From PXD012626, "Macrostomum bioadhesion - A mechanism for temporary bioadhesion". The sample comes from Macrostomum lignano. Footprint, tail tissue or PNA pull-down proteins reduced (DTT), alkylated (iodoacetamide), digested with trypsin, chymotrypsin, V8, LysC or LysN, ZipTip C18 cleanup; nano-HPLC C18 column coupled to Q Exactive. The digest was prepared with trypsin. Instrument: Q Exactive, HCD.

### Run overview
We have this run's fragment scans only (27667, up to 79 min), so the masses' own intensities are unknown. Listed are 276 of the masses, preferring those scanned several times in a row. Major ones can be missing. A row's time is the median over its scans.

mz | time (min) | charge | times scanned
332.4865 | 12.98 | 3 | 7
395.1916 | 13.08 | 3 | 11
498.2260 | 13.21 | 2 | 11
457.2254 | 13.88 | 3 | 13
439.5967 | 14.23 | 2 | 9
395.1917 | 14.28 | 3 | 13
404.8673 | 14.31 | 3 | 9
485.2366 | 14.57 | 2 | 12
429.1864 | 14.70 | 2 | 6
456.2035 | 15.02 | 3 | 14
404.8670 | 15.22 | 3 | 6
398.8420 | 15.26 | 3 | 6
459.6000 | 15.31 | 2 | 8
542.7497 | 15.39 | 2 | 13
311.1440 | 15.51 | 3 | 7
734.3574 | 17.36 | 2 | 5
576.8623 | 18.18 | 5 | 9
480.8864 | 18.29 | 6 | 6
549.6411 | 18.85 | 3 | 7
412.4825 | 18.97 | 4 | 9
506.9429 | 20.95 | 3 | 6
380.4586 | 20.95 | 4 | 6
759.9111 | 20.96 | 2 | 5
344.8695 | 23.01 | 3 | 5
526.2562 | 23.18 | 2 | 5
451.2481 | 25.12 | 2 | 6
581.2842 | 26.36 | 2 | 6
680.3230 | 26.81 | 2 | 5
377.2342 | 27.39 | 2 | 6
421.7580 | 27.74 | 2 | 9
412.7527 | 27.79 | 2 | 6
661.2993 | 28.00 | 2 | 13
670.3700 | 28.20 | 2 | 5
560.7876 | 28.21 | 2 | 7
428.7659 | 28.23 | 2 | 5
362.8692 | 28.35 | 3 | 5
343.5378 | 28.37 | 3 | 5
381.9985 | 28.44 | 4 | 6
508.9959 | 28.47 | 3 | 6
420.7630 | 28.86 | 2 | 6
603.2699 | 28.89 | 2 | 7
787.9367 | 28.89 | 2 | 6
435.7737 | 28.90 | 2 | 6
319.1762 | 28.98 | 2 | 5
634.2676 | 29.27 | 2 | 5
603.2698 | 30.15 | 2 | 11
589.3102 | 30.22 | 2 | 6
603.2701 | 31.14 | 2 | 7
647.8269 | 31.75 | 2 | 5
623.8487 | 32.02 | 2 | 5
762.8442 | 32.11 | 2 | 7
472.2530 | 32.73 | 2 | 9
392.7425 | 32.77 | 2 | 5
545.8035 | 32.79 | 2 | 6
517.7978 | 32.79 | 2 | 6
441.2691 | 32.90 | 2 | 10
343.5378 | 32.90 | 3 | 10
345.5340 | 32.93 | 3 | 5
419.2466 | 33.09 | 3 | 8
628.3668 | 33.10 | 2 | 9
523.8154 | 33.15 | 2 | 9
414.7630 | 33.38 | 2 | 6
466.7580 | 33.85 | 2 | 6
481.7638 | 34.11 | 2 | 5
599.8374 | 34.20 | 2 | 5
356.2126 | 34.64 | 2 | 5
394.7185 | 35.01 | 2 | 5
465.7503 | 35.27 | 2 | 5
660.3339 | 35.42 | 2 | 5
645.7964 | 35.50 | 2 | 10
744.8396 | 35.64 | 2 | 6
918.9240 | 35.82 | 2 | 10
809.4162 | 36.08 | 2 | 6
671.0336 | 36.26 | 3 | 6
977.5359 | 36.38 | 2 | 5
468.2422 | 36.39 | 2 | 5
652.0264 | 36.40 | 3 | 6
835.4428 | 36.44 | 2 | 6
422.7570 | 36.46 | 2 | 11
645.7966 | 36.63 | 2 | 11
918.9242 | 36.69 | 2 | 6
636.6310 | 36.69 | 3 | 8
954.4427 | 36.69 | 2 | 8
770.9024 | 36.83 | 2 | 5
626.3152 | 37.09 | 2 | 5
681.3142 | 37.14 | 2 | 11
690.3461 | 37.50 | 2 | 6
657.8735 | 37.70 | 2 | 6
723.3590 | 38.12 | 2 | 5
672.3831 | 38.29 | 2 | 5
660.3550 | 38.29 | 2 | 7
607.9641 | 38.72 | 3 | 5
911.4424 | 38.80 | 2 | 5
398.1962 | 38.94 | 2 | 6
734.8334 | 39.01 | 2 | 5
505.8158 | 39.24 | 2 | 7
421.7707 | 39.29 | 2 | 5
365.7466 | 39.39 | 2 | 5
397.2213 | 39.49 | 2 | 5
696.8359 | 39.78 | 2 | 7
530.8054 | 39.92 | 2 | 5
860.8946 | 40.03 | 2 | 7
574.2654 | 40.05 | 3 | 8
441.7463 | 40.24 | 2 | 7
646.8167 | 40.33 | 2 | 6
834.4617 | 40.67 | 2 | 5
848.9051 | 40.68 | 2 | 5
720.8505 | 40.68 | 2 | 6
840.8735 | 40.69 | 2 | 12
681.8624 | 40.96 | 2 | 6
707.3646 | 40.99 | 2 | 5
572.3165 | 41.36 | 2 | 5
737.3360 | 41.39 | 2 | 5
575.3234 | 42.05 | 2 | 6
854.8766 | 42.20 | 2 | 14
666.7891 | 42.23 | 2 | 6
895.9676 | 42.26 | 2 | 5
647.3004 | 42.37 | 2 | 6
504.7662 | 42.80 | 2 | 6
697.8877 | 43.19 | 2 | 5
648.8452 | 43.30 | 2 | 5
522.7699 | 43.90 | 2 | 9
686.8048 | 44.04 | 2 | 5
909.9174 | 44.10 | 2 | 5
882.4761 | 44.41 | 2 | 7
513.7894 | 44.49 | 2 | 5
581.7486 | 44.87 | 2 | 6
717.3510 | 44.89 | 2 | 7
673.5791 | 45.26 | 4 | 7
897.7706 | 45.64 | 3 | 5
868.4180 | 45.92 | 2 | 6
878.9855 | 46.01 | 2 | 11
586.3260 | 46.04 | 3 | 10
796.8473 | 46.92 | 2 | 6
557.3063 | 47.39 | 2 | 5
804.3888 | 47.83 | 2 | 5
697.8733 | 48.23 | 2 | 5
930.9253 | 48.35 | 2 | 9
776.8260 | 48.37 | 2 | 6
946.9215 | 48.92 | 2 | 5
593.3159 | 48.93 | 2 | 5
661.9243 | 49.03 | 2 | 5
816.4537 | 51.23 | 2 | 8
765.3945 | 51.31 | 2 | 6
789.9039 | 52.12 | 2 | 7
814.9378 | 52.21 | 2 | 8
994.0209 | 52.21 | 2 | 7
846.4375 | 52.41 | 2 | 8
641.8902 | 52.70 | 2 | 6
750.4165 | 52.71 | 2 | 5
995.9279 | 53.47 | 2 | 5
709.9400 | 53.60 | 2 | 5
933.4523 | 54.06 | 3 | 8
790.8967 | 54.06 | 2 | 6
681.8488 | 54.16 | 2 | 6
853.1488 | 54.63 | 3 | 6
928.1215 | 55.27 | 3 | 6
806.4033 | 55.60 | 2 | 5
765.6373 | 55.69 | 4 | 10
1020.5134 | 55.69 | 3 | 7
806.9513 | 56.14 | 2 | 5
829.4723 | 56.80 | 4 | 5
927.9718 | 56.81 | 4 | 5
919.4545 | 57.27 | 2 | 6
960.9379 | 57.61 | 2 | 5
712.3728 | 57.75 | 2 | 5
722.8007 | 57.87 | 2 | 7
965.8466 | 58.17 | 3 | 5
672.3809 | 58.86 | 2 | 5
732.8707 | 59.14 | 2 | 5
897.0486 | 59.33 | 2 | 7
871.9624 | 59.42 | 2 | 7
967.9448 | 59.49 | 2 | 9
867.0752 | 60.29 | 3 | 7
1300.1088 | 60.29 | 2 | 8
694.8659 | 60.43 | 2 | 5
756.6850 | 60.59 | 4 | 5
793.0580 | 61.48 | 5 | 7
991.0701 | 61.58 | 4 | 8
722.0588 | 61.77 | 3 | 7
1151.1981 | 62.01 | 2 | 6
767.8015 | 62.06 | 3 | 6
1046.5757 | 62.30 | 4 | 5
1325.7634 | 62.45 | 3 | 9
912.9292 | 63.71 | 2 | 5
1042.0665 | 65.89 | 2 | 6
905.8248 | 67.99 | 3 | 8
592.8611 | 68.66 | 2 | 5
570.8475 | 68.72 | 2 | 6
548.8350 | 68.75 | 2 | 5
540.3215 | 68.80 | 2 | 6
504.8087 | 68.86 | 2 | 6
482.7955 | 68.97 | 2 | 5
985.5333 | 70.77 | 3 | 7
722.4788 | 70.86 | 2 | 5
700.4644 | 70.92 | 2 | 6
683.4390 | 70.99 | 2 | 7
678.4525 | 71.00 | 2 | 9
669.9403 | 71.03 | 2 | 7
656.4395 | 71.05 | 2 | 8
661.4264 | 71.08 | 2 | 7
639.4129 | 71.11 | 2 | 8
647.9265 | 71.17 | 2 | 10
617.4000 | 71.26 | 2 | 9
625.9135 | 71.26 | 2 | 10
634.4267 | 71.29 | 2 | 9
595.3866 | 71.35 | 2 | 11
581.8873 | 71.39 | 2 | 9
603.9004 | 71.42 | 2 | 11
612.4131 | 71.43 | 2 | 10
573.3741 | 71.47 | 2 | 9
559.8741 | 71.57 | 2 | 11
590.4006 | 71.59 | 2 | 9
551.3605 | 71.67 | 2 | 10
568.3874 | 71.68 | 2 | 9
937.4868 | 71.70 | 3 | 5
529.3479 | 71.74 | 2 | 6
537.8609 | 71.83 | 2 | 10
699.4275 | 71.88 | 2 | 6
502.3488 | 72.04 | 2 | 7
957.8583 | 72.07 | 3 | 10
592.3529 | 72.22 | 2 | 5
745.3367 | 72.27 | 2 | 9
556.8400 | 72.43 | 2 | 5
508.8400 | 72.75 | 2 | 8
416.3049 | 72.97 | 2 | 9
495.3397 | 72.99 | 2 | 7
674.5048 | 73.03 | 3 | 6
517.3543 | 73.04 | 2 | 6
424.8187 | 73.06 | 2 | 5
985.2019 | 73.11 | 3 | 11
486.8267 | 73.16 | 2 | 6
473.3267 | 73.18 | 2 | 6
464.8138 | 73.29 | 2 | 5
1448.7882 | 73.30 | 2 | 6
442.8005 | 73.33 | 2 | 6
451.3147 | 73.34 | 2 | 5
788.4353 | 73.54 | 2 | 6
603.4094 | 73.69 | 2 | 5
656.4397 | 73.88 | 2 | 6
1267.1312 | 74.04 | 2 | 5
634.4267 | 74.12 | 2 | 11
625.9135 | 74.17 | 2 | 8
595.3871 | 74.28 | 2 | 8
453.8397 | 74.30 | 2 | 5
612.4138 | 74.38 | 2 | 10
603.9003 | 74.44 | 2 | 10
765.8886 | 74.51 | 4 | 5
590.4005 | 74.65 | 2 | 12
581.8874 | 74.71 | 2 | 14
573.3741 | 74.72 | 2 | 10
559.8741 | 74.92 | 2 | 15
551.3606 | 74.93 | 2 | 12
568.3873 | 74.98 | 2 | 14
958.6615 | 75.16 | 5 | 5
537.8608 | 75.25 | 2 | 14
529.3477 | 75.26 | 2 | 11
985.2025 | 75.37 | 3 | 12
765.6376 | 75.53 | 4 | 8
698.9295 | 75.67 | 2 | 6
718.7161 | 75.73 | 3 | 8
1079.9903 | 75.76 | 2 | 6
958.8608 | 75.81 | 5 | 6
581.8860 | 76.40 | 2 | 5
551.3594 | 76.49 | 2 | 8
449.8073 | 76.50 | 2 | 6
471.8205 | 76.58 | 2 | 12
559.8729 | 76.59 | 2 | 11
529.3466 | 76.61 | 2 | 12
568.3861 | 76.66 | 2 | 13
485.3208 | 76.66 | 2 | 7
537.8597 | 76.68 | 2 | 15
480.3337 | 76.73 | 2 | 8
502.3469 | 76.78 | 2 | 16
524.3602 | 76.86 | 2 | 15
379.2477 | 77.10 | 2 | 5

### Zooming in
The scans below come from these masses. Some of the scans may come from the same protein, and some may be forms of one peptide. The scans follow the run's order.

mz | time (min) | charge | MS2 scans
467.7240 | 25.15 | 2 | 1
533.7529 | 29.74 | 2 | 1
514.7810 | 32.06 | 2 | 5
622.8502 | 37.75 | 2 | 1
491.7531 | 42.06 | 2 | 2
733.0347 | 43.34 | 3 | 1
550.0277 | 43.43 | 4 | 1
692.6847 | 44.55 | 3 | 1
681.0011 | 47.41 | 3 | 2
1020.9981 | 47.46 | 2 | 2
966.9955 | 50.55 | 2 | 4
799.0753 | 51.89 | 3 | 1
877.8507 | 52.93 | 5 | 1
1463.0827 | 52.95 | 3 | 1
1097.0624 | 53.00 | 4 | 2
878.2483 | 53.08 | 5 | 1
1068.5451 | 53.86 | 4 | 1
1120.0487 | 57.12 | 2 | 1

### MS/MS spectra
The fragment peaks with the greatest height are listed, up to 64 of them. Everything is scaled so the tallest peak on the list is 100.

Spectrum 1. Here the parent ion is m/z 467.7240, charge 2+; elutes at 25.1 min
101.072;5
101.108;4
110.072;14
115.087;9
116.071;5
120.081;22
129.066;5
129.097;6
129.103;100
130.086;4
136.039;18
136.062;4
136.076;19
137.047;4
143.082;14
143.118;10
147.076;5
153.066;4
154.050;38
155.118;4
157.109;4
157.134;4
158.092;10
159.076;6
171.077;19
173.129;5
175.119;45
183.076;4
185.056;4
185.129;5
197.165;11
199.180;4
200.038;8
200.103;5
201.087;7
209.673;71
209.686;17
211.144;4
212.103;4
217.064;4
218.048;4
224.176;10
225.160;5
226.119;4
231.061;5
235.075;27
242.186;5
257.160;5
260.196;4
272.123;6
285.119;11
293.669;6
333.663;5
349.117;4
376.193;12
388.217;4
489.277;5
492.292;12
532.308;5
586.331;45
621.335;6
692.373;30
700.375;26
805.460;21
What each peak is:
y1-H2O	157.11
y1-NH3	158.09
b2-CH4SO	171.08
y1	175.12
b2-H2O	217.06
b2	235.08
b3-CH4SO	285.12
y5 2+	293.67
b3	349.12
y3	376.19
y4	489.28
y5	586.33
y6	700.38
Candidate: SM[Oxidation]NPLSNR
How sure: 99%

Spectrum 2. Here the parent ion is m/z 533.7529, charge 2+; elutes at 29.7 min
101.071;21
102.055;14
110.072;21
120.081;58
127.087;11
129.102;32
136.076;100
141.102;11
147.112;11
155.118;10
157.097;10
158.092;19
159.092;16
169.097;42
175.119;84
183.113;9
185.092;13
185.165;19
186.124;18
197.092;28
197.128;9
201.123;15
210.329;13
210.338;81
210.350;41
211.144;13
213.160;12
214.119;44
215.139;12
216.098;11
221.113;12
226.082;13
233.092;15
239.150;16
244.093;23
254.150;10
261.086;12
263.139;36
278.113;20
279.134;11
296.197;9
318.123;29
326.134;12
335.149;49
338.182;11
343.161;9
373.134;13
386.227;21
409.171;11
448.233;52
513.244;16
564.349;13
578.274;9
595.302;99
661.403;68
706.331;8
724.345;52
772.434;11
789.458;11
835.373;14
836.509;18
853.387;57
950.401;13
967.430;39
What each peak is:
imm. E	102.06
imm. F	120.08
y1-NH3	158.09
y1	175.12
a2	186.12
b2-NH3	197.09
b2	214.12
internal NE-CO	216.10
internal NE-H2O	226.08
internal NE	244.09
y2-NH3	318.12
b3-NH3	326.13
y2	335.15
b3	343.16
internal NEE	373.13
y3	448.23
y4-NH3	578.27
y4	595.30
y5-H2O	706.33
y5	724.35
y6-H2O	835.37
y6	853.39
y7-NH3	950.40
y7	967.43
Candidate: VNEEFLC[Carbamidomethyl]R
How sure: 99%

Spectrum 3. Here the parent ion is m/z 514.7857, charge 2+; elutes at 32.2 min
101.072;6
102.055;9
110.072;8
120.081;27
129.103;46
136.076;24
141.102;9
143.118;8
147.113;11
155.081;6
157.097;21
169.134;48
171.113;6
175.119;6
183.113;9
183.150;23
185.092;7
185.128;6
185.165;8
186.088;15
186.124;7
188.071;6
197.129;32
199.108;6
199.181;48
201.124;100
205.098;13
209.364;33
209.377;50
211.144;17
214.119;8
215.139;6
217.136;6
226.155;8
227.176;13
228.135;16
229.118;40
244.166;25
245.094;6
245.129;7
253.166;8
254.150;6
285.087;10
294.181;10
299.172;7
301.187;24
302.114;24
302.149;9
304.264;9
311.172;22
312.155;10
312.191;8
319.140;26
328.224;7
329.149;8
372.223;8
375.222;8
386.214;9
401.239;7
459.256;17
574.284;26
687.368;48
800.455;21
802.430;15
What each peak is:
y1-H2O	129.10
y1	147.11
a2	201.12
y2-H2O	226.16
b2	229.12
y2	244.17
y3	301.19
y4	372.22
y5	459.26
y6	574.28
y7	687.37
y8	800.46
Candidate: DLIIDSAGPK
How sure: 99%

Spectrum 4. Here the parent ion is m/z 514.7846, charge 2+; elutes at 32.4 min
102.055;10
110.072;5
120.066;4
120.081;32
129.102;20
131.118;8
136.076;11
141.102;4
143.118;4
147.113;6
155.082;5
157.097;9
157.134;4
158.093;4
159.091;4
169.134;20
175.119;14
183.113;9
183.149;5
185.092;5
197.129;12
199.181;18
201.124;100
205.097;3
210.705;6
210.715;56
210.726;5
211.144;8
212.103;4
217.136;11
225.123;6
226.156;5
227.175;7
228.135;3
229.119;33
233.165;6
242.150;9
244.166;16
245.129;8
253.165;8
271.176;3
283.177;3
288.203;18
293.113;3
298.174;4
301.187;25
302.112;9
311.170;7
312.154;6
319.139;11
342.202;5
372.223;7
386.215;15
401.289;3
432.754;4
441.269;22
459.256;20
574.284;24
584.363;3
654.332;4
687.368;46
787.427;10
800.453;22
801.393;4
The same precursor as scan 3 and at about the same time. The peaks in common include scan 3's y1, y2, y3, y4, y5, y6, y7 and y8.
What each peak is:
y1-H2O	129.10
y1	147.11
a2	201.12
y2-H2O	226.16
b2	229.12
y2	244.17
y3-H2O	283.18
y3	301.19
b3	342.20
y4	372.22
y5	459.26
y6	574.28
y7	687.37
y8	800.45
Candidate: DLIIDSAGPK
How sure: 99%

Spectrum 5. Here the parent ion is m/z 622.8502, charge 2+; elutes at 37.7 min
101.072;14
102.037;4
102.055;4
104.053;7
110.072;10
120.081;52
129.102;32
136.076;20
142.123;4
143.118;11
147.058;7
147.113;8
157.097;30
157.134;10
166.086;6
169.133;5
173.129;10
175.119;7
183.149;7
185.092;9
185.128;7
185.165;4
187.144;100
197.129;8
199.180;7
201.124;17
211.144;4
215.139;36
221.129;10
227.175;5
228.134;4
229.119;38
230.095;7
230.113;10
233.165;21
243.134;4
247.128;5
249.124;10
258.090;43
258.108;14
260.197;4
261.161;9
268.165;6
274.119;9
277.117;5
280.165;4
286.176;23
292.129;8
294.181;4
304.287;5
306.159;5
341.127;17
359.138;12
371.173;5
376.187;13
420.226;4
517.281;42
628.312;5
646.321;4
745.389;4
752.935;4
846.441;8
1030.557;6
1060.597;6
What each peak is:
imm. E	102.06
y1-H2O	129.10
y1	147.11
a2	187.14
b2-H2O	197.13
b2	215.14
y2	260.20
b3-H2O	268.17
b3	286.18
internal PC[Carbamidomethyl]I	371.17
y3	420.23
y4	517.28
y5-H2O	628.31
y5	646.32
y6	745.39
y7	846.44
y9	1030.56
Candidate: TIALTVEPC[Carbamidomethyl]IK
How sure: 99%

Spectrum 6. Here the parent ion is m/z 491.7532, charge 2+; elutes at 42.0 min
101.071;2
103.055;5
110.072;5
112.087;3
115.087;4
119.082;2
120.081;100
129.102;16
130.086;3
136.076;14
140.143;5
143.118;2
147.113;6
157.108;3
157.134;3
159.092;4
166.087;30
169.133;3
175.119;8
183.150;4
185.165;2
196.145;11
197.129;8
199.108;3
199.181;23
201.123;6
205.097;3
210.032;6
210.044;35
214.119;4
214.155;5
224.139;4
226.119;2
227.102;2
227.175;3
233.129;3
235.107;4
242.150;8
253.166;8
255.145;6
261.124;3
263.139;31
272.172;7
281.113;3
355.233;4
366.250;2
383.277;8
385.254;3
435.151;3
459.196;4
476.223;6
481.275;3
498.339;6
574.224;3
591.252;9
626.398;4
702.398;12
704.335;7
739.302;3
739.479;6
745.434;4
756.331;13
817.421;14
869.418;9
What each peak is:
imm. R-NH3	112.09
imm. F	120.08
y1	166.09
a2	199.18
internal FG	205.10
b2	227.18
y2	281.11
b3-NH3	366.25
b3	383.28
y4-H2O	435.15
internal RFGD	476.22
b6	702.40
y6-NH3	739.30
y6	756.33
b7	817.42
y7	869.42
Candidate: IIRFGDDF
How sure: 95%

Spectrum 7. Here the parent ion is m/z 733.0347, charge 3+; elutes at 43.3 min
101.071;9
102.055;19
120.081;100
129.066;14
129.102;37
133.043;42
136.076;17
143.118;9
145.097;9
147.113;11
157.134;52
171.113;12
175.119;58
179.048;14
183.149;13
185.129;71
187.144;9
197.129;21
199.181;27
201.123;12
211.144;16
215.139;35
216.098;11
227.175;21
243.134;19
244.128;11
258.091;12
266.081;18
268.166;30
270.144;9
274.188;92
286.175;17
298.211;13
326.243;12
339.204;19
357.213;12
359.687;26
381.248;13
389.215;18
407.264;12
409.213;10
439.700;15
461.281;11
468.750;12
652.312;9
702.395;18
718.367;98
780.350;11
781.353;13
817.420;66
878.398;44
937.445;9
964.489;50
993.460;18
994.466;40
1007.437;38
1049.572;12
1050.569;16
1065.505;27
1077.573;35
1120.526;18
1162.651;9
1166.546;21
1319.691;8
Relative to scan 6, this peptide measures about 1214.59 Da heavier. Recurring here: that scan's b2, b6 and b7.
What each peak is:
imm. E	102.06
imm. F	120.08
imm. C(cam)	133.04
y1	175.12
a2	199.18
internal LE-CO	215.14
b2	227.18
internal LE	243.13
internal C[Carbamidomethyl]P	258.09
y6 2+	359.69
b7 2+	409.21
y7 2+	439.70
y4	461.28
b6	702.40
y6	718.37
b7	817.42
y7	878.40
b8	964.49
y8	1007.44
a9	1049.57
b9	1077.57
y9	1120.53
b11	1319.69
Candidate: IIRFGDDFLLEC[Carbamidomethyl]PC[Carbamidomethyl]TGKR
How sure: 99%
Likely interfering peptide: LALTAGGVEFDDVR/2 at m/z 731.88, with b2 185.13, y2 274.19, b3 298.21, y3 389.22, y6 780.35, y9 993.46

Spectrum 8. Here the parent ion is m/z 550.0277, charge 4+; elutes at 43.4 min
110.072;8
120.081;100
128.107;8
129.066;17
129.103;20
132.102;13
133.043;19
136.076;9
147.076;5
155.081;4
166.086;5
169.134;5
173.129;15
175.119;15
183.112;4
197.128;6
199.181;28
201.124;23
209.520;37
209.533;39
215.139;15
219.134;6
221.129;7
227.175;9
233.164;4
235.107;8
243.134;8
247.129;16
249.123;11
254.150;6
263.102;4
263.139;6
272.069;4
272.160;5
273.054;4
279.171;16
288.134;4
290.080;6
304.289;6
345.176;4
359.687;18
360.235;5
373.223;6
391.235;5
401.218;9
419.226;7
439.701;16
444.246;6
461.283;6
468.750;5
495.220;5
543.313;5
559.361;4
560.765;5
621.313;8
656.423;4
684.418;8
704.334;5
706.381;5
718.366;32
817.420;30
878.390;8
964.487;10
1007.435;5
Same neutral mass as scan 7, in a different charge state and at about the same time. Recurring here: that scan's b8, y1, y4, y6, y6 2+, y7, y7 2+ and y8.
What each peak is:
imm. F	120.08
imm. C(cam)	133.04
y1	175.12
a2	199.18
internal LE-CO	215.14
b2	227.18
internal DF-CO	235.11
internal LE	243.13
internal DF	263.10
internal EC[Carbamidomethyl]-H2O	272.07
internal EC[Carbamidomethyl]	290.08
y6 2+	359.69
y3	360.24
y7 2+	439.70
y4	461.28
y8-H2O 2+	495.22
y9 2+	560.77
y5	621.31
y6	718.37
b7	817.42
y7	878.39
b8	964.49
y8	1007.44
Candidate: IIRFGDDFLLEC[Carbamidomethyl]PC[Carbamidomethyl]TGKR
How sure: 99%

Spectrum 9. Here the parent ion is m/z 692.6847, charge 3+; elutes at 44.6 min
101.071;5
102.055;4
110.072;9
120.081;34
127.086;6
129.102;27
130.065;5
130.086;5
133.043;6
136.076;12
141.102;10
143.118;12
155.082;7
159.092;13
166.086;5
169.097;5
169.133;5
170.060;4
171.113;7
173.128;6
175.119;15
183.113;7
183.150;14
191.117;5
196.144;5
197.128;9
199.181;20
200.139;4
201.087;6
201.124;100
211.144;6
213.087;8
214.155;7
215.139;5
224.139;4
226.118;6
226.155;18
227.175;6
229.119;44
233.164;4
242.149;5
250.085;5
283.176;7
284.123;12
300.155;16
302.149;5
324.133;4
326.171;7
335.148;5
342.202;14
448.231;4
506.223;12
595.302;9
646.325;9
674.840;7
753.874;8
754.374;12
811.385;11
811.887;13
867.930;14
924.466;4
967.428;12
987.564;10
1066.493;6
Relative to scan 2, this peptide measures about 1009.54 Da heavier. The peaks in common include scan 2's y1, y2, y3, y4 and y7.
What each peak is:
imm. E	102.06
imm. F	120.08
internal GP-CO	127.09
imm. C(cam)	133.04
internal GP	155.08
y1	175.12
internal LI-CO	199.18
a2	201.12
internal AGP	226.12
internal PK	226.16
internal LI	227.18
b2	229.12
internal GPK	283.18
y2	335.15
b3	342.20
y3	448.23
y4	595.30
y10 2+	646.33
y11 2+	674.84
y13 2+	753.87
y13 2+ M+1	754.37
y14 2+	811.39
y14 2+ M+1	811.89
y15 2+	867.93
y16 2+	924.47
y7	967.43
y8	1066.49
Candidate: DLIIDSAGPKVNEEFLC[Carbamidomethyl]R
How sure: 99%

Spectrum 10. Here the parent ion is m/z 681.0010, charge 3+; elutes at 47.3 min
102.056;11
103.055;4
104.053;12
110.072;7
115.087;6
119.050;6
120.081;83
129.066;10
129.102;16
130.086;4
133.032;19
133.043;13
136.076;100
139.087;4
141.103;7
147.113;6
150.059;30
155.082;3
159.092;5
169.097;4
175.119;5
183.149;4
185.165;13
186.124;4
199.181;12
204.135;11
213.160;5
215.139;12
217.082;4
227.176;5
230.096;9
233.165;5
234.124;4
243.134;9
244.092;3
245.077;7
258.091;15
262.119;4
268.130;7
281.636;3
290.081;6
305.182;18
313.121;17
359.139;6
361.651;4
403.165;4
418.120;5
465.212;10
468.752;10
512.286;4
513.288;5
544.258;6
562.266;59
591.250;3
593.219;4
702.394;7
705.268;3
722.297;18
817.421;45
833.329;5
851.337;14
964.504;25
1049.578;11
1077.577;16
Against scan 8, the neutral mass is about 156.10 Da lighter. Recurring here: scan 8's b2 and b7. Moved by the same mass, divided by the ion's charge: scan 8's y3 to 204.14 (y2 here), y4 to 305.18 (y3 here), y5 to 465.21 (y4 here), y6 to 562.27 (y5 here), y6 2+ to 281.64 (y5 2+ here).
What each peak is:
imm. E	102.06
imm. F	120.08
y1-H2O	129.10
y1-NH3	130.09
imm. C(cam)	133.04
y1	147.11
y2-H2O	186.12
a2	199.18
y2	204.14
internal LE-CO	215.14
b2	227.18
internal C[Carbamidomethyl]P-CO	230.10
internal LE	243.13
internal C[Carbamidomethyl]P	258.09
y5 2+	281.64
internal EC[Carbamidomethyl]	290.08
y3	305.18
internal PC[Carbamidomethyl]T	359.14
y6 2+	361.65
internal LEC[Carbamidomethyl]	403.17
internal C[Carbamidomethyl]PC[Carbamidomethyl]	418.12
y4	465.21
y5-H2O	544.26
y5	562.27
b6	702.39
y6-NH3	705.27
y6	722.30
b7	817.42
y7-H2O	833.33
y7	851.34
a9	1049.58
b9	1077.58
Candidate: IIRFGDDFLLEC[Carbamidomethyl]PC[Carbamidomethyl]TGK
How sure: 99%

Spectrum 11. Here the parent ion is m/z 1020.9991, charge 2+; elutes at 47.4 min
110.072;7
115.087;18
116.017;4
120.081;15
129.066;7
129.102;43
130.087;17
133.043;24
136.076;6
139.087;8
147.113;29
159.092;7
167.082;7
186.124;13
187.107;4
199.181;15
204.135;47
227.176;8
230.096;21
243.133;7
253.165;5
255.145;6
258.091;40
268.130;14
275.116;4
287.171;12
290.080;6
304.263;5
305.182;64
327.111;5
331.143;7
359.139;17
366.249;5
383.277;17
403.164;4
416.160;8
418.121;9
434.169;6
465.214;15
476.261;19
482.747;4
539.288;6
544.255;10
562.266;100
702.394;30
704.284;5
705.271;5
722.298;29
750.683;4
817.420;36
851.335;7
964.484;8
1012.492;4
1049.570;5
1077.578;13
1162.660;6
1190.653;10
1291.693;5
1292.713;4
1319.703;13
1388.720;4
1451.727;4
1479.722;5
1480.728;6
Same neutral mass as scan 10, in a different charge state and at about the same time. Shared peaks include scan 10's b9, y1, y2, y3, y4, y5, y6 and y7.
What each peak is:
imm. F	120.08
y1-H2O	129.10
y1-NH3	130.09
imm. C(cam)	133.04
y1	147.11
y2-H2O	186.12
y2-NH3	187.11
a2	199.18
y2	204.14
b2	227.18
internal C[Carbamidomethyl]P-CO	230.10
internal LE	243.13
internal C[Carbamidomethyl]P	258.09
y3-H2O	287.17
internal EC[Carbamidomethyl]	290.08
y3	305.18
internal PC[Carbamidomethyl]T	359.14
b3-NH3	366.25
b3	383.28
internal LEC[Carbamidomethyl]	403.16
internal PC[Carbamidomethyl]TG	416.16
internal C[Carbamidomethyl]PC[Carbamidomethyl]	418.12
y4	465.21
b8 2+	482.75
b9 2+	539.29
y5-H2O	544.26
y5	562.27
b6	702.39
y6-H2O	704.28
y6-NH3	705.27
y6	722.30
b7	817.42
y7	851.34
b8	964.48
p-NH3 2+	1012.49
b9	1077.58
a10	1162.66
b10	1190.65
b11	1319.70
a12	1451.73
b12	1479.72
b12 M+1	1480.73
Candidate: IIRFGDDFLLEC[Carbamidomethyl]PC[Carbamidomethyl]TGK
How sure: 99%

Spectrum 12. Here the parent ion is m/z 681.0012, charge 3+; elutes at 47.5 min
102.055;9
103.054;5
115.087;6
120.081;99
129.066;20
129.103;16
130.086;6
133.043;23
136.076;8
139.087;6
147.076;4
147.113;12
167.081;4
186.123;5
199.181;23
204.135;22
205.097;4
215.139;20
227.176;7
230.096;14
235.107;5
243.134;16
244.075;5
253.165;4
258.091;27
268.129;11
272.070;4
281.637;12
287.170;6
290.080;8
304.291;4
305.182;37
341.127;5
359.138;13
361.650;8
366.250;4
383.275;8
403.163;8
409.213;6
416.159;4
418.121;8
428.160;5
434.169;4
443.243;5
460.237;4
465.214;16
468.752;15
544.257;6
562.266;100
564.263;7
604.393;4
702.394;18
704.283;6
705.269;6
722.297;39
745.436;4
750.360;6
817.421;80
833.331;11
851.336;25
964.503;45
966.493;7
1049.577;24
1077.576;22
Same precursor as scan 10 and at about the same time. The peaks in common include that scan's y2, y3, y4, y5, y5 2+, y6, y6 2+ and y7.
What each peak is:
imm. E	102.06
imm. F	120.08
y1-H2O	129.10
y1-NH3	130.09
imm. C(cam)	133.04
y1	147.11
y2-H2O	186.12
a2	199.18
y2	204.14
internal FG	205.10
internal LE-CO	215.14
b2	227.18
internal C[Carbamidomethyl]P-CO	230.10
internal LE	243.13
internal C[Carbamidomethyl]P	258.09
internal EC[Carbamidomethyl]-H2O	272.07
y5 2+	281.64
y3-H2O	287.17
internal EC[Carbamidomethyl]	290.08
y3	305.18
internal PC[Carbamidomethyl]T-H2O	341.13
internal PC[Carbamidomethyl]T	359.14
y6 2+	361.65
b3-NH3	366.25
b3	383.28
internal LEC[Carbamidomethyl]	403.16
b7 2+	409.21
internal PC[Carbamidomethyl]TG	416.16
internal C[Carbamidomethyl]PC[Carbamidomethyl]	418.12
y4	465.21
y5-H2O	544.26
y5	562.27
b6	702.39
y6-H2O	704.28
y6-NH3	705.27
y6	722.30
b7	817.42
y7-H2O	833.33
y7	851.34
a9	1049.58
b9	1077.58
Candidate: IIRFGDDFLLEC[Carbamidomethyl]PC[Carbamidomethyl]TGK
How sure: 99%

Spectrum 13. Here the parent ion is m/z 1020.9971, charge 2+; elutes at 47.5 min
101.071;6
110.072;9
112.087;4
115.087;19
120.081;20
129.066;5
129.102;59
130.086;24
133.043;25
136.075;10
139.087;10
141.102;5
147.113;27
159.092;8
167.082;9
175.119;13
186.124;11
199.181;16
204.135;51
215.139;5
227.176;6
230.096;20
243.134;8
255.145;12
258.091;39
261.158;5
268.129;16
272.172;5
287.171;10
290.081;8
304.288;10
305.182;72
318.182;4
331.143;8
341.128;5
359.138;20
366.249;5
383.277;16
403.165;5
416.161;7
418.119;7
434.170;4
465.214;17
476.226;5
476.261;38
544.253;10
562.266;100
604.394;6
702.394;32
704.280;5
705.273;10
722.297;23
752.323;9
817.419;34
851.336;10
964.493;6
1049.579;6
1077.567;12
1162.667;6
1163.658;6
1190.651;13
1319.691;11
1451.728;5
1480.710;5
Same neutral mass as scan 10, at another charge and at about the same time. Recurring here: that scan's b9, y1, y2, y3, y4, y5, y6 and y7.
What each peak is:
imm. R-NH3	112.09
imm. F	120.08
y1-H2O	129.10
y1-NH3	130.09
imm. C(cam)	133.04
y1	147.11
y2-H2O	186.12
a2	199.18
y2	204.14
internal LE-CO	215.14
b2	227.18
internal C[Carbamidomethyl]P-CO	230.10
internal LE	243.13
internal C[Carbamidomethyl]P	258.09
internal FL	261.16
y3-H2O	287.17
internal EC[Carbamidomethyl]	290.08
y3	305.18
internal PC[Carbamidomethyl]T-H2O	341.13
internal PC[Carbamidomethyl]T	359.14
b3-NH3	366.25
b3	383.28
internal LEC[Carbamidomethyl]	403.17
internal PC[Carbamidomethyl]TG	416.16
internal C[Carbamidomethyl]PC[Carbamidomethyl]	418.12
y4	465.21
internal RFGD	476.23
y5-H2O	544.25
y5	562.27
b6	702.39
y6-H2O	704.28
y6-NH3	705.27
y6	722.30
b7	817.42
y7	851.34
b8	964.49
a9	1049.58
b9	1077.57
a10	1162.67
b10	1190.65
b11	1319.69
Candidate: IIRFGDDFLLEC[Carbamidomethyl]PC[Carbamidomethyl]TGK
How sure: 99%

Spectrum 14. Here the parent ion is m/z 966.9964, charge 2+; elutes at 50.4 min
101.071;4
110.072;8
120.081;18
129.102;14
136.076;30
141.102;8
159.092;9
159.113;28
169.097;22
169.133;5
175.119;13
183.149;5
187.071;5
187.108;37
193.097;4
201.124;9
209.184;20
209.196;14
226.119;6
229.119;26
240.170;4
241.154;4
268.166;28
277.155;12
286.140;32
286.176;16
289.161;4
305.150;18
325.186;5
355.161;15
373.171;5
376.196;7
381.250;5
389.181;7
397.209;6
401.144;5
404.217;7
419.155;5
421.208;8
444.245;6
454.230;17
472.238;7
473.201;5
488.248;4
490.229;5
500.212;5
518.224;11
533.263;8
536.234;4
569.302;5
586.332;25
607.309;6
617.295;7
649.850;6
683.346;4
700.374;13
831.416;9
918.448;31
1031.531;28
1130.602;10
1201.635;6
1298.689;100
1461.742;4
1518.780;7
Against scan 1, the neutral mass is about 998.54 Da heavier. Recurring here: scan 1's y1, y3, y5 and y6.
What each peak is:
imm. Y	136.08
a2	159.11
b2-H2O	169.10
y1	175.12
internal EG	187.07
b2	187.11
internal LS	201.12
internal VE	229.12
b3-H2O	268.17
internal VEG	286.14
b3	286.18
y2	289.16
internal NPL	325.19
y3	376.20
internal PAVL	381.25
internal GYPA	389.18
b4-H2O	397.21
a5	444.25
b5-H2O	454.23
b5	472.24
y5-NH3	569.30
y5	586.33
b6-H2O	617.30
y12 2+	649.85
y6-NH3	683.35
y6	700.37
y7	831.42
y8	918.45
y9	1031.53
y10	1130.60
y11	1201.64
y12	1298.69
y13	1461.74
y14	1518.78
Candidate: SVVEGYPAVLSMNPLSNR
How sure: 99%

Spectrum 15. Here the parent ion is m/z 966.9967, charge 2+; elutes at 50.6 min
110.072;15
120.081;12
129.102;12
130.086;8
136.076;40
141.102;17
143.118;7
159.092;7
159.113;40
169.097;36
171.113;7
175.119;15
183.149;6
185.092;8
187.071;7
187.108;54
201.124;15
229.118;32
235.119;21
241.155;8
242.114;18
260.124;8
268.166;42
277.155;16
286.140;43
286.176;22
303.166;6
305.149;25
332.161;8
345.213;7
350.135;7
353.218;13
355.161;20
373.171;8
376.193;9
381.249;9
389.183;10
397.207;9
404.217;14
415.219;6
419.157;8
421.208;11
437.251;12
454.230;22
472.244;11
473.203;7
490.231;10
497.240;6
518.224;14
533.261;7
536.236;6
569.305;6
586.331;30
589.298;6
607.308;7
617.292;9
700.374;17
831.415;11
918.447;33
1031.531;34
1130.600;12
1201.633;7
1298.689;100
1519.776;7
The same precursor as scan 14 and at about the same time. Shared peaks include that scan's y5, y6, y7, y8, y9, y10, y11 and y12.
What each peak is:
imm. Y	136.08
internal AV-CO	143.12
a2	159.11
b2-H2O	169.10
internal AV	171.11
y1	175.12
internal EG	187.07
b2	187.11
internal LS	201.12
internal VE	229.12
b3-H2O	268.17
internal VEG	286.14
b3	286.18
internal YPA	332.16
internal EGY	350.14
y3	376.19
internal PAVL	381.25
internal GYPA	389.18
b4-H2O	397.21
b4	415.22
b5-H2O	454.23
b5	472.24
y5-NH3	569.31
y5	586.33
b6-H2O	617.29
y6	700.37
y7	831.42
y8	918.45
y9	1031.53
y10	1130.60
y11	1201.63
y12	1298.69
Candidate: SVVEGYPAVLSMNPLSNR
How sure: 99%

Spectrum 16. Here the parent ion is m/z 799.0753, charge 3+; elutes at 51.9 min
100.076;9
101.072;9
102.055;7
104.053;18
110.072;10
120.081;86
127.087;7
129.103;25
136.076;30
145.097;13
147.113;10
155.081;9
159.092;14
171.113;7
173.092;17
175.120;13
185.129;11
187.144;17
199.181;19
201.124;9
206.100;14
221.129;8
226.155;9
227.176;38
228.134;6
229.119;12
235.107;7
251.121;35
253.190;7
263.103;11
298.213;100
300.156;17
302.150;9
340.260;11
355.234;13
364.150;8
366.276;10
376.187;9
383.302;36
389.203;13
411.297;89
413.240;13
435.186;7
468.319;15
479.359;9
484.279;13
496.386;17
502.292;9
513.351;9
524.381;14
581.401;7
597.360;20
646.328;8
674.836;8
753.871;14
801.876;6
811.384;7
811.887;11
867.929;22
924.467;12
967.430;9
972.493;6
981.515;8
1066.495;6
Compared with scan 9, this peptide measures about 319.17 Da heavier. Shared peaks include scan 9's y7, y8, y10 2+, y11 2+, y13 2+, y14 2+, y15 2+ and y16 2+.
What each peak is:
imm. E	102.06
imm. F	120.08
a2	145.10
b2-H2O	155.08
b2	173.09
y1	175.12
b3-H2O	302.15
internal LII	340.26
internal TFD	364.15
internal FDL	376.19
b4	435.19
y10 2+	646.33
y11 2+	674.84
y13 2+	753.87
y14 2+	811.38
y14 2+ M+1	811.89
y15 2+	867.93
y16 2+	924.47
y7	967.43
y17-NH3 2+	972.49
y8	1066.50
Candidate: ATFDLIIDSAGPKVNEEFLC[Carbamidomethyl]R
How sure: 90%

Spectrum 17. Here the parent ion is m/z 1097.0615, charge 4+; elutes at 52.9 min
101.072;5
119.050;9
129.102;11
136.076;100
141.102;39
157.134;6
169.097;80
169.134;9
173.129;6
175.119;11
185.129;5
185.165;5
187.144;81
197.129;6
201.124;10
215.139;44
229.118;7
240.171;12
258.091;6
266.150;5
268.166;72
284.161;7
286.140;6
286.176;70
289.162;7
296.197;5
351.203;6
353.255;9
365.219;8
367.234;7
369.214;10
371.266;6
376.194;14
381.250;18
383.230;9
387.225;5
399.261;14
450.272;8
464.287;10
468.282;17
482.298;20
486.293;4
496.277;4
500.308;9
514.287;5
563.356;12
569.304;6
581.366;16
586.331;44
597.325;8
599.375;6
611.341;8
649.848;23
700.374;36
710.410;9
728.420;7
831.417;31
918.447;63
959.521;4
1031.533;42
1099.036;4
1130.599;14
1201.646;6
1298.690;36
Compared with scan 15, the neutral mass is about 2452.24 Da heavier. The peaks in common include that scan's y5, y6, y7, y8, y9, y10, y11 and y12.
What each peak is:
imm. Q	101.07
imm. Y	136.08
internal PA-CO	141.10
internal IA-CO	157.13
internal PA	169.10
internal TV-CO	173.13
y1	175.12
internal IA	185.13
a2	187.14
b2-H2O	197.13
internal TV	201.12
b2	215.14
internal VE	229.12
internal PC[Carbamidomethyl]	258.09
internal PVS-H2O	266.15
b3-H2O	268.17
internal PVS	284.16
internal VEG	286.14
b3	286.18
y2	289.16
a4	371.27
y3	376.19
b4-H2O	381.25
internal PVSV	383.23
b4	399.26
internal PAVLS	468.28
b5-H2O	482.30
b5	500.31
y5-NH3	569.30
b6-H2O	581.37
y5	586.33
b6	599.38
internal PVSVVE	611.34
y12 2+	649.85
y6	700.37
b7-H2O	710.41
b7	728.42
y7	831.42
y8	918.45
y9	1031.53
y10	1130.60
y11	1201.65
y12	1298.69
Candidate: TIALTVEPC[Carbamidomethyl]IKEQGC[Carbamidomethyl]DLEAKPVSVVEGYPAVLSMNPLSNR
How sure: 90%

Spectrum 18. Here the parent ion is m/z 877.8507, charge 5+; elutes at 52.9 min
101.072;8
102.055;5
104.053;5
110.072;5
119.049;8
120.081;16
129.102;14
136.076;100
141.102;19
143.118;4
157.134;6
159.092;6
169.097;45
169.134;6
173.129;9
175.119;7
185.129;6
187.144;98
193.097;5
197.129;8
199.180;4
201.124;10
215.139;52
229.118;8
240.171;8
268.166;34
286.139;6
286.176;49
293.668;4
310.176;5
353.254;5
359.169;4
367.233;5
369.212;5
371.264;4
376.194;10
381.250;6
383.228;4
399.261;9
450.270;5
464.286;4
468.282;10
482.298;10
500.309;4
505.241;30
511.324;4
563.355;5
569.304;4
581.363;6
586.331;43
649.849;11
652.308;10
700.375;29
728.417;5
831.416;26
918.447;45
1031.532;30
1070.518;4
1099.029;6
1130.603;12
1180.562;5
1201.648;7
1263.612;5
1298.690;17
The same neutral mass as scan 17, at another charge and at about the same time. Shared peaks include scan 17's y6, y7, y8, y9, y10, y11, y12 and y12 2+.
What each peak is:
imm. Q	101.07
imm. E	102.06
imm. M	104.05
imm. Y	136.08
internal PA-CO	141.10
internal IA-CO	157.13
internal PA	169.10
internal TV-CO	173.13
y1	175.12
internal IA	185.13
a2	187.14
b2-H2O	197.13
internal TV	201.12
b2	215.14
internal VE	229.12
b3-H2O	268.17
internal VEG	286.14
b3	286.18
y5 2+	293.67
y3-NH3	359.17
a4	371.26
y3	376.19
b4-H2O	381.25
internal PVSV	383.23
b4	399.26
internal PAVLS	468.28
b5-H2O	482.30
b5	500.31
y5-NH3	569.30
b6-H2O	581.36
y5	586.33
y12 2+	649.85
y6	700.38
b7	728.42
y7	831.42
y8	918.45
y9	1031.53
y10	1130.60
y11	1201.65
y12	1298.69
Candidate: TIALTVEPC[Carbamidomethyl]IKEQGC[Carbamidomethyl]DLEAKPVSVVEGYPAVLSMNPLSNR
How sure: 90%

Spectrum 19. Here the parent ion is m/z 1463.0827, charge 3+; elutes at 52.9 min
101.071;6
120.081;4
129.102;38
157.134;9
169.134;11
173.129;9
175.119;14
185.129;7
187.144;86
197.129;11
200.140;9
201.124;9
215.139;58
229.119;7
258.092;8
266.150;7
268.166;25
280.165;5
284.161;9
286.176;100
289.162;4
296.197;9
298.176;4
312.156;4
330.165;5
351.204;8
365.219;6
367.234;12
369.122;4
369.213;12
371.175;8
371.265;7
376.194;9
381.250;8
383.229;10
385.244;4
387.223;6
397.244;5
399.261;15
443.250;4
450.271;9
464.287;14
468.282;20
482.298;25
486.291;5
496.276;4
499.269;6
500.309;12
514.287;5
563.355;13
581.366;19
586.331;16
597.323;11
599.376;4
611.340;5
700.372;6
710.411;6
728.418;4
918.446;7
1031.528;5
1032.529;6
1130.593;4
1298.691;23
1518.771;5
What each peak is:
imm. Q	101.07
internal IA-CO	157.13
internal TV-CO	173.13
y1	175.12
internal IA	185.13
a2	187.14
b2-H2O	197.13
internal AK	200.14
internal TV	201.12
b2	215.14
internal VE	229.12
internal PC[Carbamidomethyl]	258.09
internal PVS-H2O	266.15
b3-H2O	268.17
internal PLS-H2O	280.17
internal PVS	284.16
b3	286.18
y2	289.16
internal PLS	298.18
internal TVE-H2O	312.16
internal TVE	330.17
internal PC[Carbamidomethyl]I	371.18
a4	371.27
y3	376.19
b4-H2O	381.25
internal PVSV	383.23
internal ALTV	385.24
b4	399.26
internal LTVE	443.25
internal PAVLS	468.28
b5-H2O	482.30
internal PC[Carbamidomethyl]IK	499.27
b5	500.31
b6-H2O	581.37
y5	586.33
b6	599.38
internal PVSVVE	611.34
y6	700.37
b7-H2O	710.41
b7	728.42
y8	918.45
y9	1031.53
y9 M+1	1032.53
y10	1130.59
y12	1298.69
y14	1518.77
Candidate: TIALTVEPC[Carbamidomethyl]IKEQGC[Carbamidomethyl]DLEAKPVSVVEGYPAVLSMNPLSNR isolated at M+2
How sure: 90%

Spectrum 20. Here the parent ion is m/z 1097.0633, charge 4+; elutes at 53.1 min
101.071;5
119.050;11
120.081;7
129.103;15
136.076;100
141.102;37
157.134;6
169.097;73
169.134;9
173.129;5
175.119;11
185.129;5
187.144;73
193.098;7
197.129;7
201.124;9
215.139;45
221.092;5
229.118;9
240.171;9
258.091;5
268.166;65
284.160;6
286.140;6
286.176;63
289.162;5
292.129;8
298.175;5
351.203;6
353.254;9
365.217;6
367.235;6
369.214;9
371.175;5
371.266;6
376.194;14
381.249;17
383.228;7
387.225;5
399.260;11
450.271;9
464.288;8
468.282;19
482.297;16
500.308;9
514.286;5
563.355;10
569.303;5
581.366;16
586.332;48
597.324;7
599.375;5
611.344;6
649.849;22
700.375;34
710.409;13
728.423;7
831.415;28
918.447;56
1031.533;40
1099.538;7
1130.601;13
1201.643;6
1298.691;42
The same neutral mass as scan 18, in a different charge state and at about the same time. Shared peaks include scan 18's y6, y7, y8, y9, y10, y11, y12 and y12 2+.
What each peak is:
imm. Q	101.07
imm. Y	136.08
internal PA-CO	141.10
internal IA-CO	157.13
internal PA	169.10
internal TV-CO	173.13
y1	175.12
internal IA	185.13
a2	187.14
internal GY-CO	193.10
b2-H2O	197.13
internal TV	201.12
b2	215.14
internal GY	221.09
internal VE	229.12
internal PC[Carbamidomethyl]	258.09
b3-H2O	268.17
internal PVS	284.16
internal VEG	286.14
b3	286.18
y2	289.16
internal PLS	298.18
internal PC[Carbamidomethyl]I	371.18
a4	371.27
y3	376.19
b4-H2O	381.25
internal PVSV	383.23
b4	399.26
internal PAVLS	468.28
b5-H2O	482.30
b5	500.31
y5-NH3	569.30
b6-H2O	581.37
y5	586.33
b6	599.38
internal PVSVVE	611.34
y12 2+	649.85
y6	700.38
b7-H2O	710.41
b7	728.42
y7	831.42
y8	918.45
y9	1031.53
y10	1130.60
y11	1201.64
y12	1298.69
Candidate: TIALTVEPC[Carbamidomethyl]IKEQGC[Carbamidomethyl]DLEAKPVSVVEGYPAVLSMNPLSNR
How sure: 90%

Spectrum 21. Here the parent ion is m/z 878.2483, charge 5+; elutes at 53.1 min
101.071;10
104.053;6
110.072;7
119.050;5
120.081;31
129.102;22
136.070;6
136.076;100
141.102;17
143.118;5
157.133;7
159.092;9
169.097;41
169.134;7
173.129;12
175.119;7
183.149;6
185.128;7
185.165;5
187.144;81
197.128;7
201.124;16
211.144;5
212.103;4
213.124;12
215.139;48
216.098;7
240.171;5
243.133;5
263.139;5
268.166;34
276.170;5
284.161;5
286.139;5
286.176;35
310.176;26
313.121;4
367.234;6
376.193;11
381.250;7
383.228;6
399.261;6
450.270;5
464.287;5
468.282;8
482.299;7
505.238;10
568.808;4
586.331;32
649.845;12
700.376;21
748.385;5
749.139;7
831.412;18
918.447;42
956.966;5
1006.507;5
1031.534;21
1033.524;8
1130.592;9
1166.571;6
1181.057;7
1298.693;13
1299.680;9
What each peak is:
imm. Q	101.07
imm. M	104.05
imm. Y	136.08
internal PA-CO	141.10
internal IA-CO	157.13
internal PA	169.10
internal TV-CO	173.13
y1	175.12
internal PL-CO	183.15
internal IA	185.13
a2	187.14
b2-H2O	197.13
internal TV	201.12
internal PL	211.14
internal NP	212.10
b2	215.14
internal LE	243.13
b3-H2O	268.17
internal PVS	284.16
internal VEG	286.14
b3	286.18
y3	376.19
b4-H2O	381.25
internal PVSV	383.23
b4	399.26
internal PAVLS	468.28
b5-H2O	482.30
y5	586.33
y12 2+	649.85
y6	700.38
y7	831.41
y8	918.45
y9	1031.53
y10	1130.59
y12	1298.69
Candidate: TIALTVEPC[Carbamidomethyl]IKEQGC[Carbamidomethyl]DLEAKPVSVVEGYPAVLSMNPLSNR isolated at M+2
How sure: 65%
Lower-ranked matches: TIALTVEPC[Carbamidomethyl]IKEQ[Deamidated]GC[Carbamidomethyl]DLEAKPVSVVEGYPAVLSMNPLSNR isolated at M+1 (confidence 25%)
Deamidation and a 13C precursor both add about 1 Da.

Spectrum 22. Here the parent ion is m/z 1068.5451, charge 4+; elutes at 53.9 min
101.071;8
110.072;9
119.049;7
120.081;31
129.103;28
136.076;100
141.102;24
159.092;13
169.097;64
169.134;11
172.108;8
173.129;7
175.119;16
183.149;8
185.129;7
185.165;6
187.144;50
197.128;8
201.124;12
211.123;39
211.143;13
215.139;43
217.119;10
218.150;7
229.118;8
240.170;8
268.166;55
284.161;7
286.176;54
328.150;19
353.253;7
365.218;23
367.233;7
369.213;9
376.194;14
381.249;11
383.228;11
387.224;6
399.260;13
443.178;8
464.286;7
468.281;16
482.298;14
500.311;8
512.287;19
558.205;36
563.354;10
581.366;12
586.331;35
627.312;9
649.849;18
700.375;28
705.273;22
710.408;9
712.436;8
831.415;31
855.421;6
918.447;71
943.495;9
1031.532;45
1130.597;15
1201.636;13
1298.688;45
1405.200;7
Against scan 17, this peptide measures about 114.07 Da lighter. Shared peaks include scan 17's y3, y5, y6, y7, y8, y9, y10 and y11.
What each peak is:
imm. Q	101.07
imm. Y	136.08
internal PA-CO	141.10
internal PA	169.10
internal TV-CO	173.13
y1	175.12
internal PL-CO	183.15
internal IA	185.13
a2	187.14
b2-H2O	197.13
internal TV	201.12
internal PL	211.14
b2	215.14
internal VE	229.12
b3-H2O	268.17
internal PVS	284.16
b3	286.18
y3	376.19
b4-H2O	381.25
internal PVSV	383.23
b4	399.26
internal PAVLS	468.28
b5-H2O	482.30
b5	500.31
b6-H2O	581.37
y5	586.33
b12 2+	649.85
y6	700.38
b7-H2O	710.41
y7	831.42
y8	918.45
y9	1031.53
y10	1130.60
y11	1201.64
Candidate: TIALTVEPCIKEQGCDLEAKPVSVVEGYPAVLSMNPLSNR
How sure: 90%

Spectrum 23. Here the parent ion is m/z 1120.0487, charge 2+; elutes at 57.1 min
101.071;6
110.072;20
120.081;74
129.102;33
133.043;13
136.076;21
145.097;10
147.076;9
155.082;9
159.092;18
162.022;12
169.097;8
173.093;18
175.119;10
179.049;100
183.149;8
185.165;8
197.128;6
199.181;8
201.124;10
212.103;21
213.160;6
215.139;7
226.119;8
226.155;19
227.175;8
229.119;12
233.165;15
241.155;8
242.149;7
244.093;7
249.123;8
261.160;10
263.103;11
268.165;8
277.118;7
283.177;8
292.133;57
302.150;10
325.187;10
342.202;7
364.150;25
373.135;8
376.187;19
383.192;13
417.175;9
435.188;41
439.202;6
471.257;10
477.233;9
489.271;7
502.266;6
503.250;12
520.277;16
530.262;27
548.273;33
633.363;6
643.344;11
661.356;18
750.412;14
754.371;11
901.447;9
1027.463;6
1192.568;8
What each peak is:
imm. F	120.08
imm. C(cam)	133.04
a2	145.10
b2-H2O	155.08
b2	173.09
y1	179.05
internal LI-CO	199.18
internal DL-CO	201.12
internal AGP	226.12
internal PK	226.16
internal LI	227.18
internal DL	229.12
internal FL-CO	233.17
internal NE	244.09
internal TF	249.12
internal FL	261.16
internal FD	263.10
internal EF	277.12
internal GPK	283.18
y2	292.13
b3-H2O	302.15
internal DLI	342.20
internal TFD	364.15
internal NEE	373.14
internal FDL	376.19
b4-H2O	417.18
b4	435.19
y3	439.20
internal KVNE	471.26
internal TFDL	477.23
internal FDLI	489.27
a5	520.28
b5-H2O	530.26
b5	548.27
a6	633.36
b6-H2O	643.34
b6	661.36
y10	1192.57
Candidate: ATFDLIIDSAGPKVNEEFLC[Carbamidomethyl]
How sure: 90%

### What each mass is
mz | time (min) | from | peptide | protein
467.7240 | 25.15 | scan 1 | SM[Oxidation]NPLSNR | Ig-like domain-containing protein (A0A1I8I158)
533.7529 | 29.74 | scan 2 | VNEEFLC[Carbamidomethyl]R | Ig-like domain-containing protein (A0A1I8I158)
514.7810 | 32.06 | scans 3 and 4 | DLIIDSAGPK | Ig-like domain-containing protein (A0A1I8I158)
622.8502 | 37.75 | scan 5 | TIALTVEPC[Carbamidomethyl]IK | Ig-like domain-containing protein (A0A1I8I158)
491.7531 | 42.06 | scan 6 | IIRFGDDF | Ig-like domain-containing protein (A0A1I8I158)
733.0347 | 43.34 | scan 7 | IIRFGDDFLLEC[Carbamidomethyl]PC[Carbamidomethyl]TGKR | Ig-like domain-containing protein (A0A1I8I158)
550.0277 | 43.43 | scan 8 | IIRFGDDFLLEC[Carbamidomethyl]PC[Carbamidomethyl]TGKR | Ig-like domain-containing protein (A0A1I8I158)
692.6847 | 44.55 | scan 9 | DLIIDSAGPKVNEEFLC[Carbamidomethyl]R | Ig-like domain-containing protein (A0A1I8I158)
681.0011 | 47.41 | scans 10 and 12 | IIRFGDDFLLEC[Carbamidomethyl]PC[Carbamidomethyl]TGK | Ig-like domain-containing protein (A0A1I8I158)
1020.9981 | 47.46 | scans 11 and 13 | IIRFGDDFLLEC[Carbamidomethyl]PC[Carbamidomethyl]TGK | Ig-like domain-containing protein (A0A1I8I158)
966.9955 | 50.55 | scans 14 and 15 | SVVEGYPAVLSMNPLSNR | Ig-like domain-containing protein (A0A1I8I158)
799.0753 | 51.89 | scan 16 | ATFDLIIDSAGPKVNEEFLC[Carbamidomethyl]R | Ig-like domain-containing protein (A0A1I8I158)
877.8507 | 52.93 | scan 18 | TIALTVEPC[Carbamidomethyl]IKEQGC[Carbamidomethyl]DLEAKPVSVVEGYPAVLSMNPLSNR | Ig-like domain-containing protein (A0A1I8I158)
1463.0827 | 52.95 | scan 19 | TIALTVEPC[Carbamidomethyl]IKEQGC[Carbamidomethyl]DLEAKPVSVVEGYPAVLSMNPLSNR isolated at M+2 | Ig-like domain-containing protein (A0A1I8I158)
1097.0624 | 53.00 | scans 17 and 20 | TIALTVEPC[Carbamidomethyl]IKEQGC[Carbamidomethyl]DLEAKPVSVVEGYPAVLSMNPLSNR | Ig-like domain-containing protein (A0A1I8I158)
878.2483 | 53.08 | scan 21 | TIALTVEPC[Carbamidomethyl]IKEQGC[Carbamidomethyl]DLEAKPVSVVEGYPAVLSMNPLSNR isolated at M+2 (uncertain) | Ig-like domain-containing protein (A0A1I8I158)
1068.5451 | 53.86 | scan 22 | TIALTVEPCIKEQGCDLEAKPVSVVEGYPAVLSMNPLSNR | Ig-like domain-containing protein (A0A1I8I158)
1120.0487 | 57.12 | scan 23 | ATFDLIIDSAGPKVNEEFLC[Carbamidomethyl] | Ig-like domain-containing protein (A0A1I8I158)

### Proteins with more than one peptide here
- Scans 1, 2, 3, 4, 5, 6, 7, 8, 9, 10, 11, 12, 13, 14, 15, 16, 17, 18, 19, 20, 21, 22 and 23: 12 peptides of Ig-like domain-containing protein (A0A1I8I158). These scans cover residues 395-415 and 426-483 of its 1248 residues.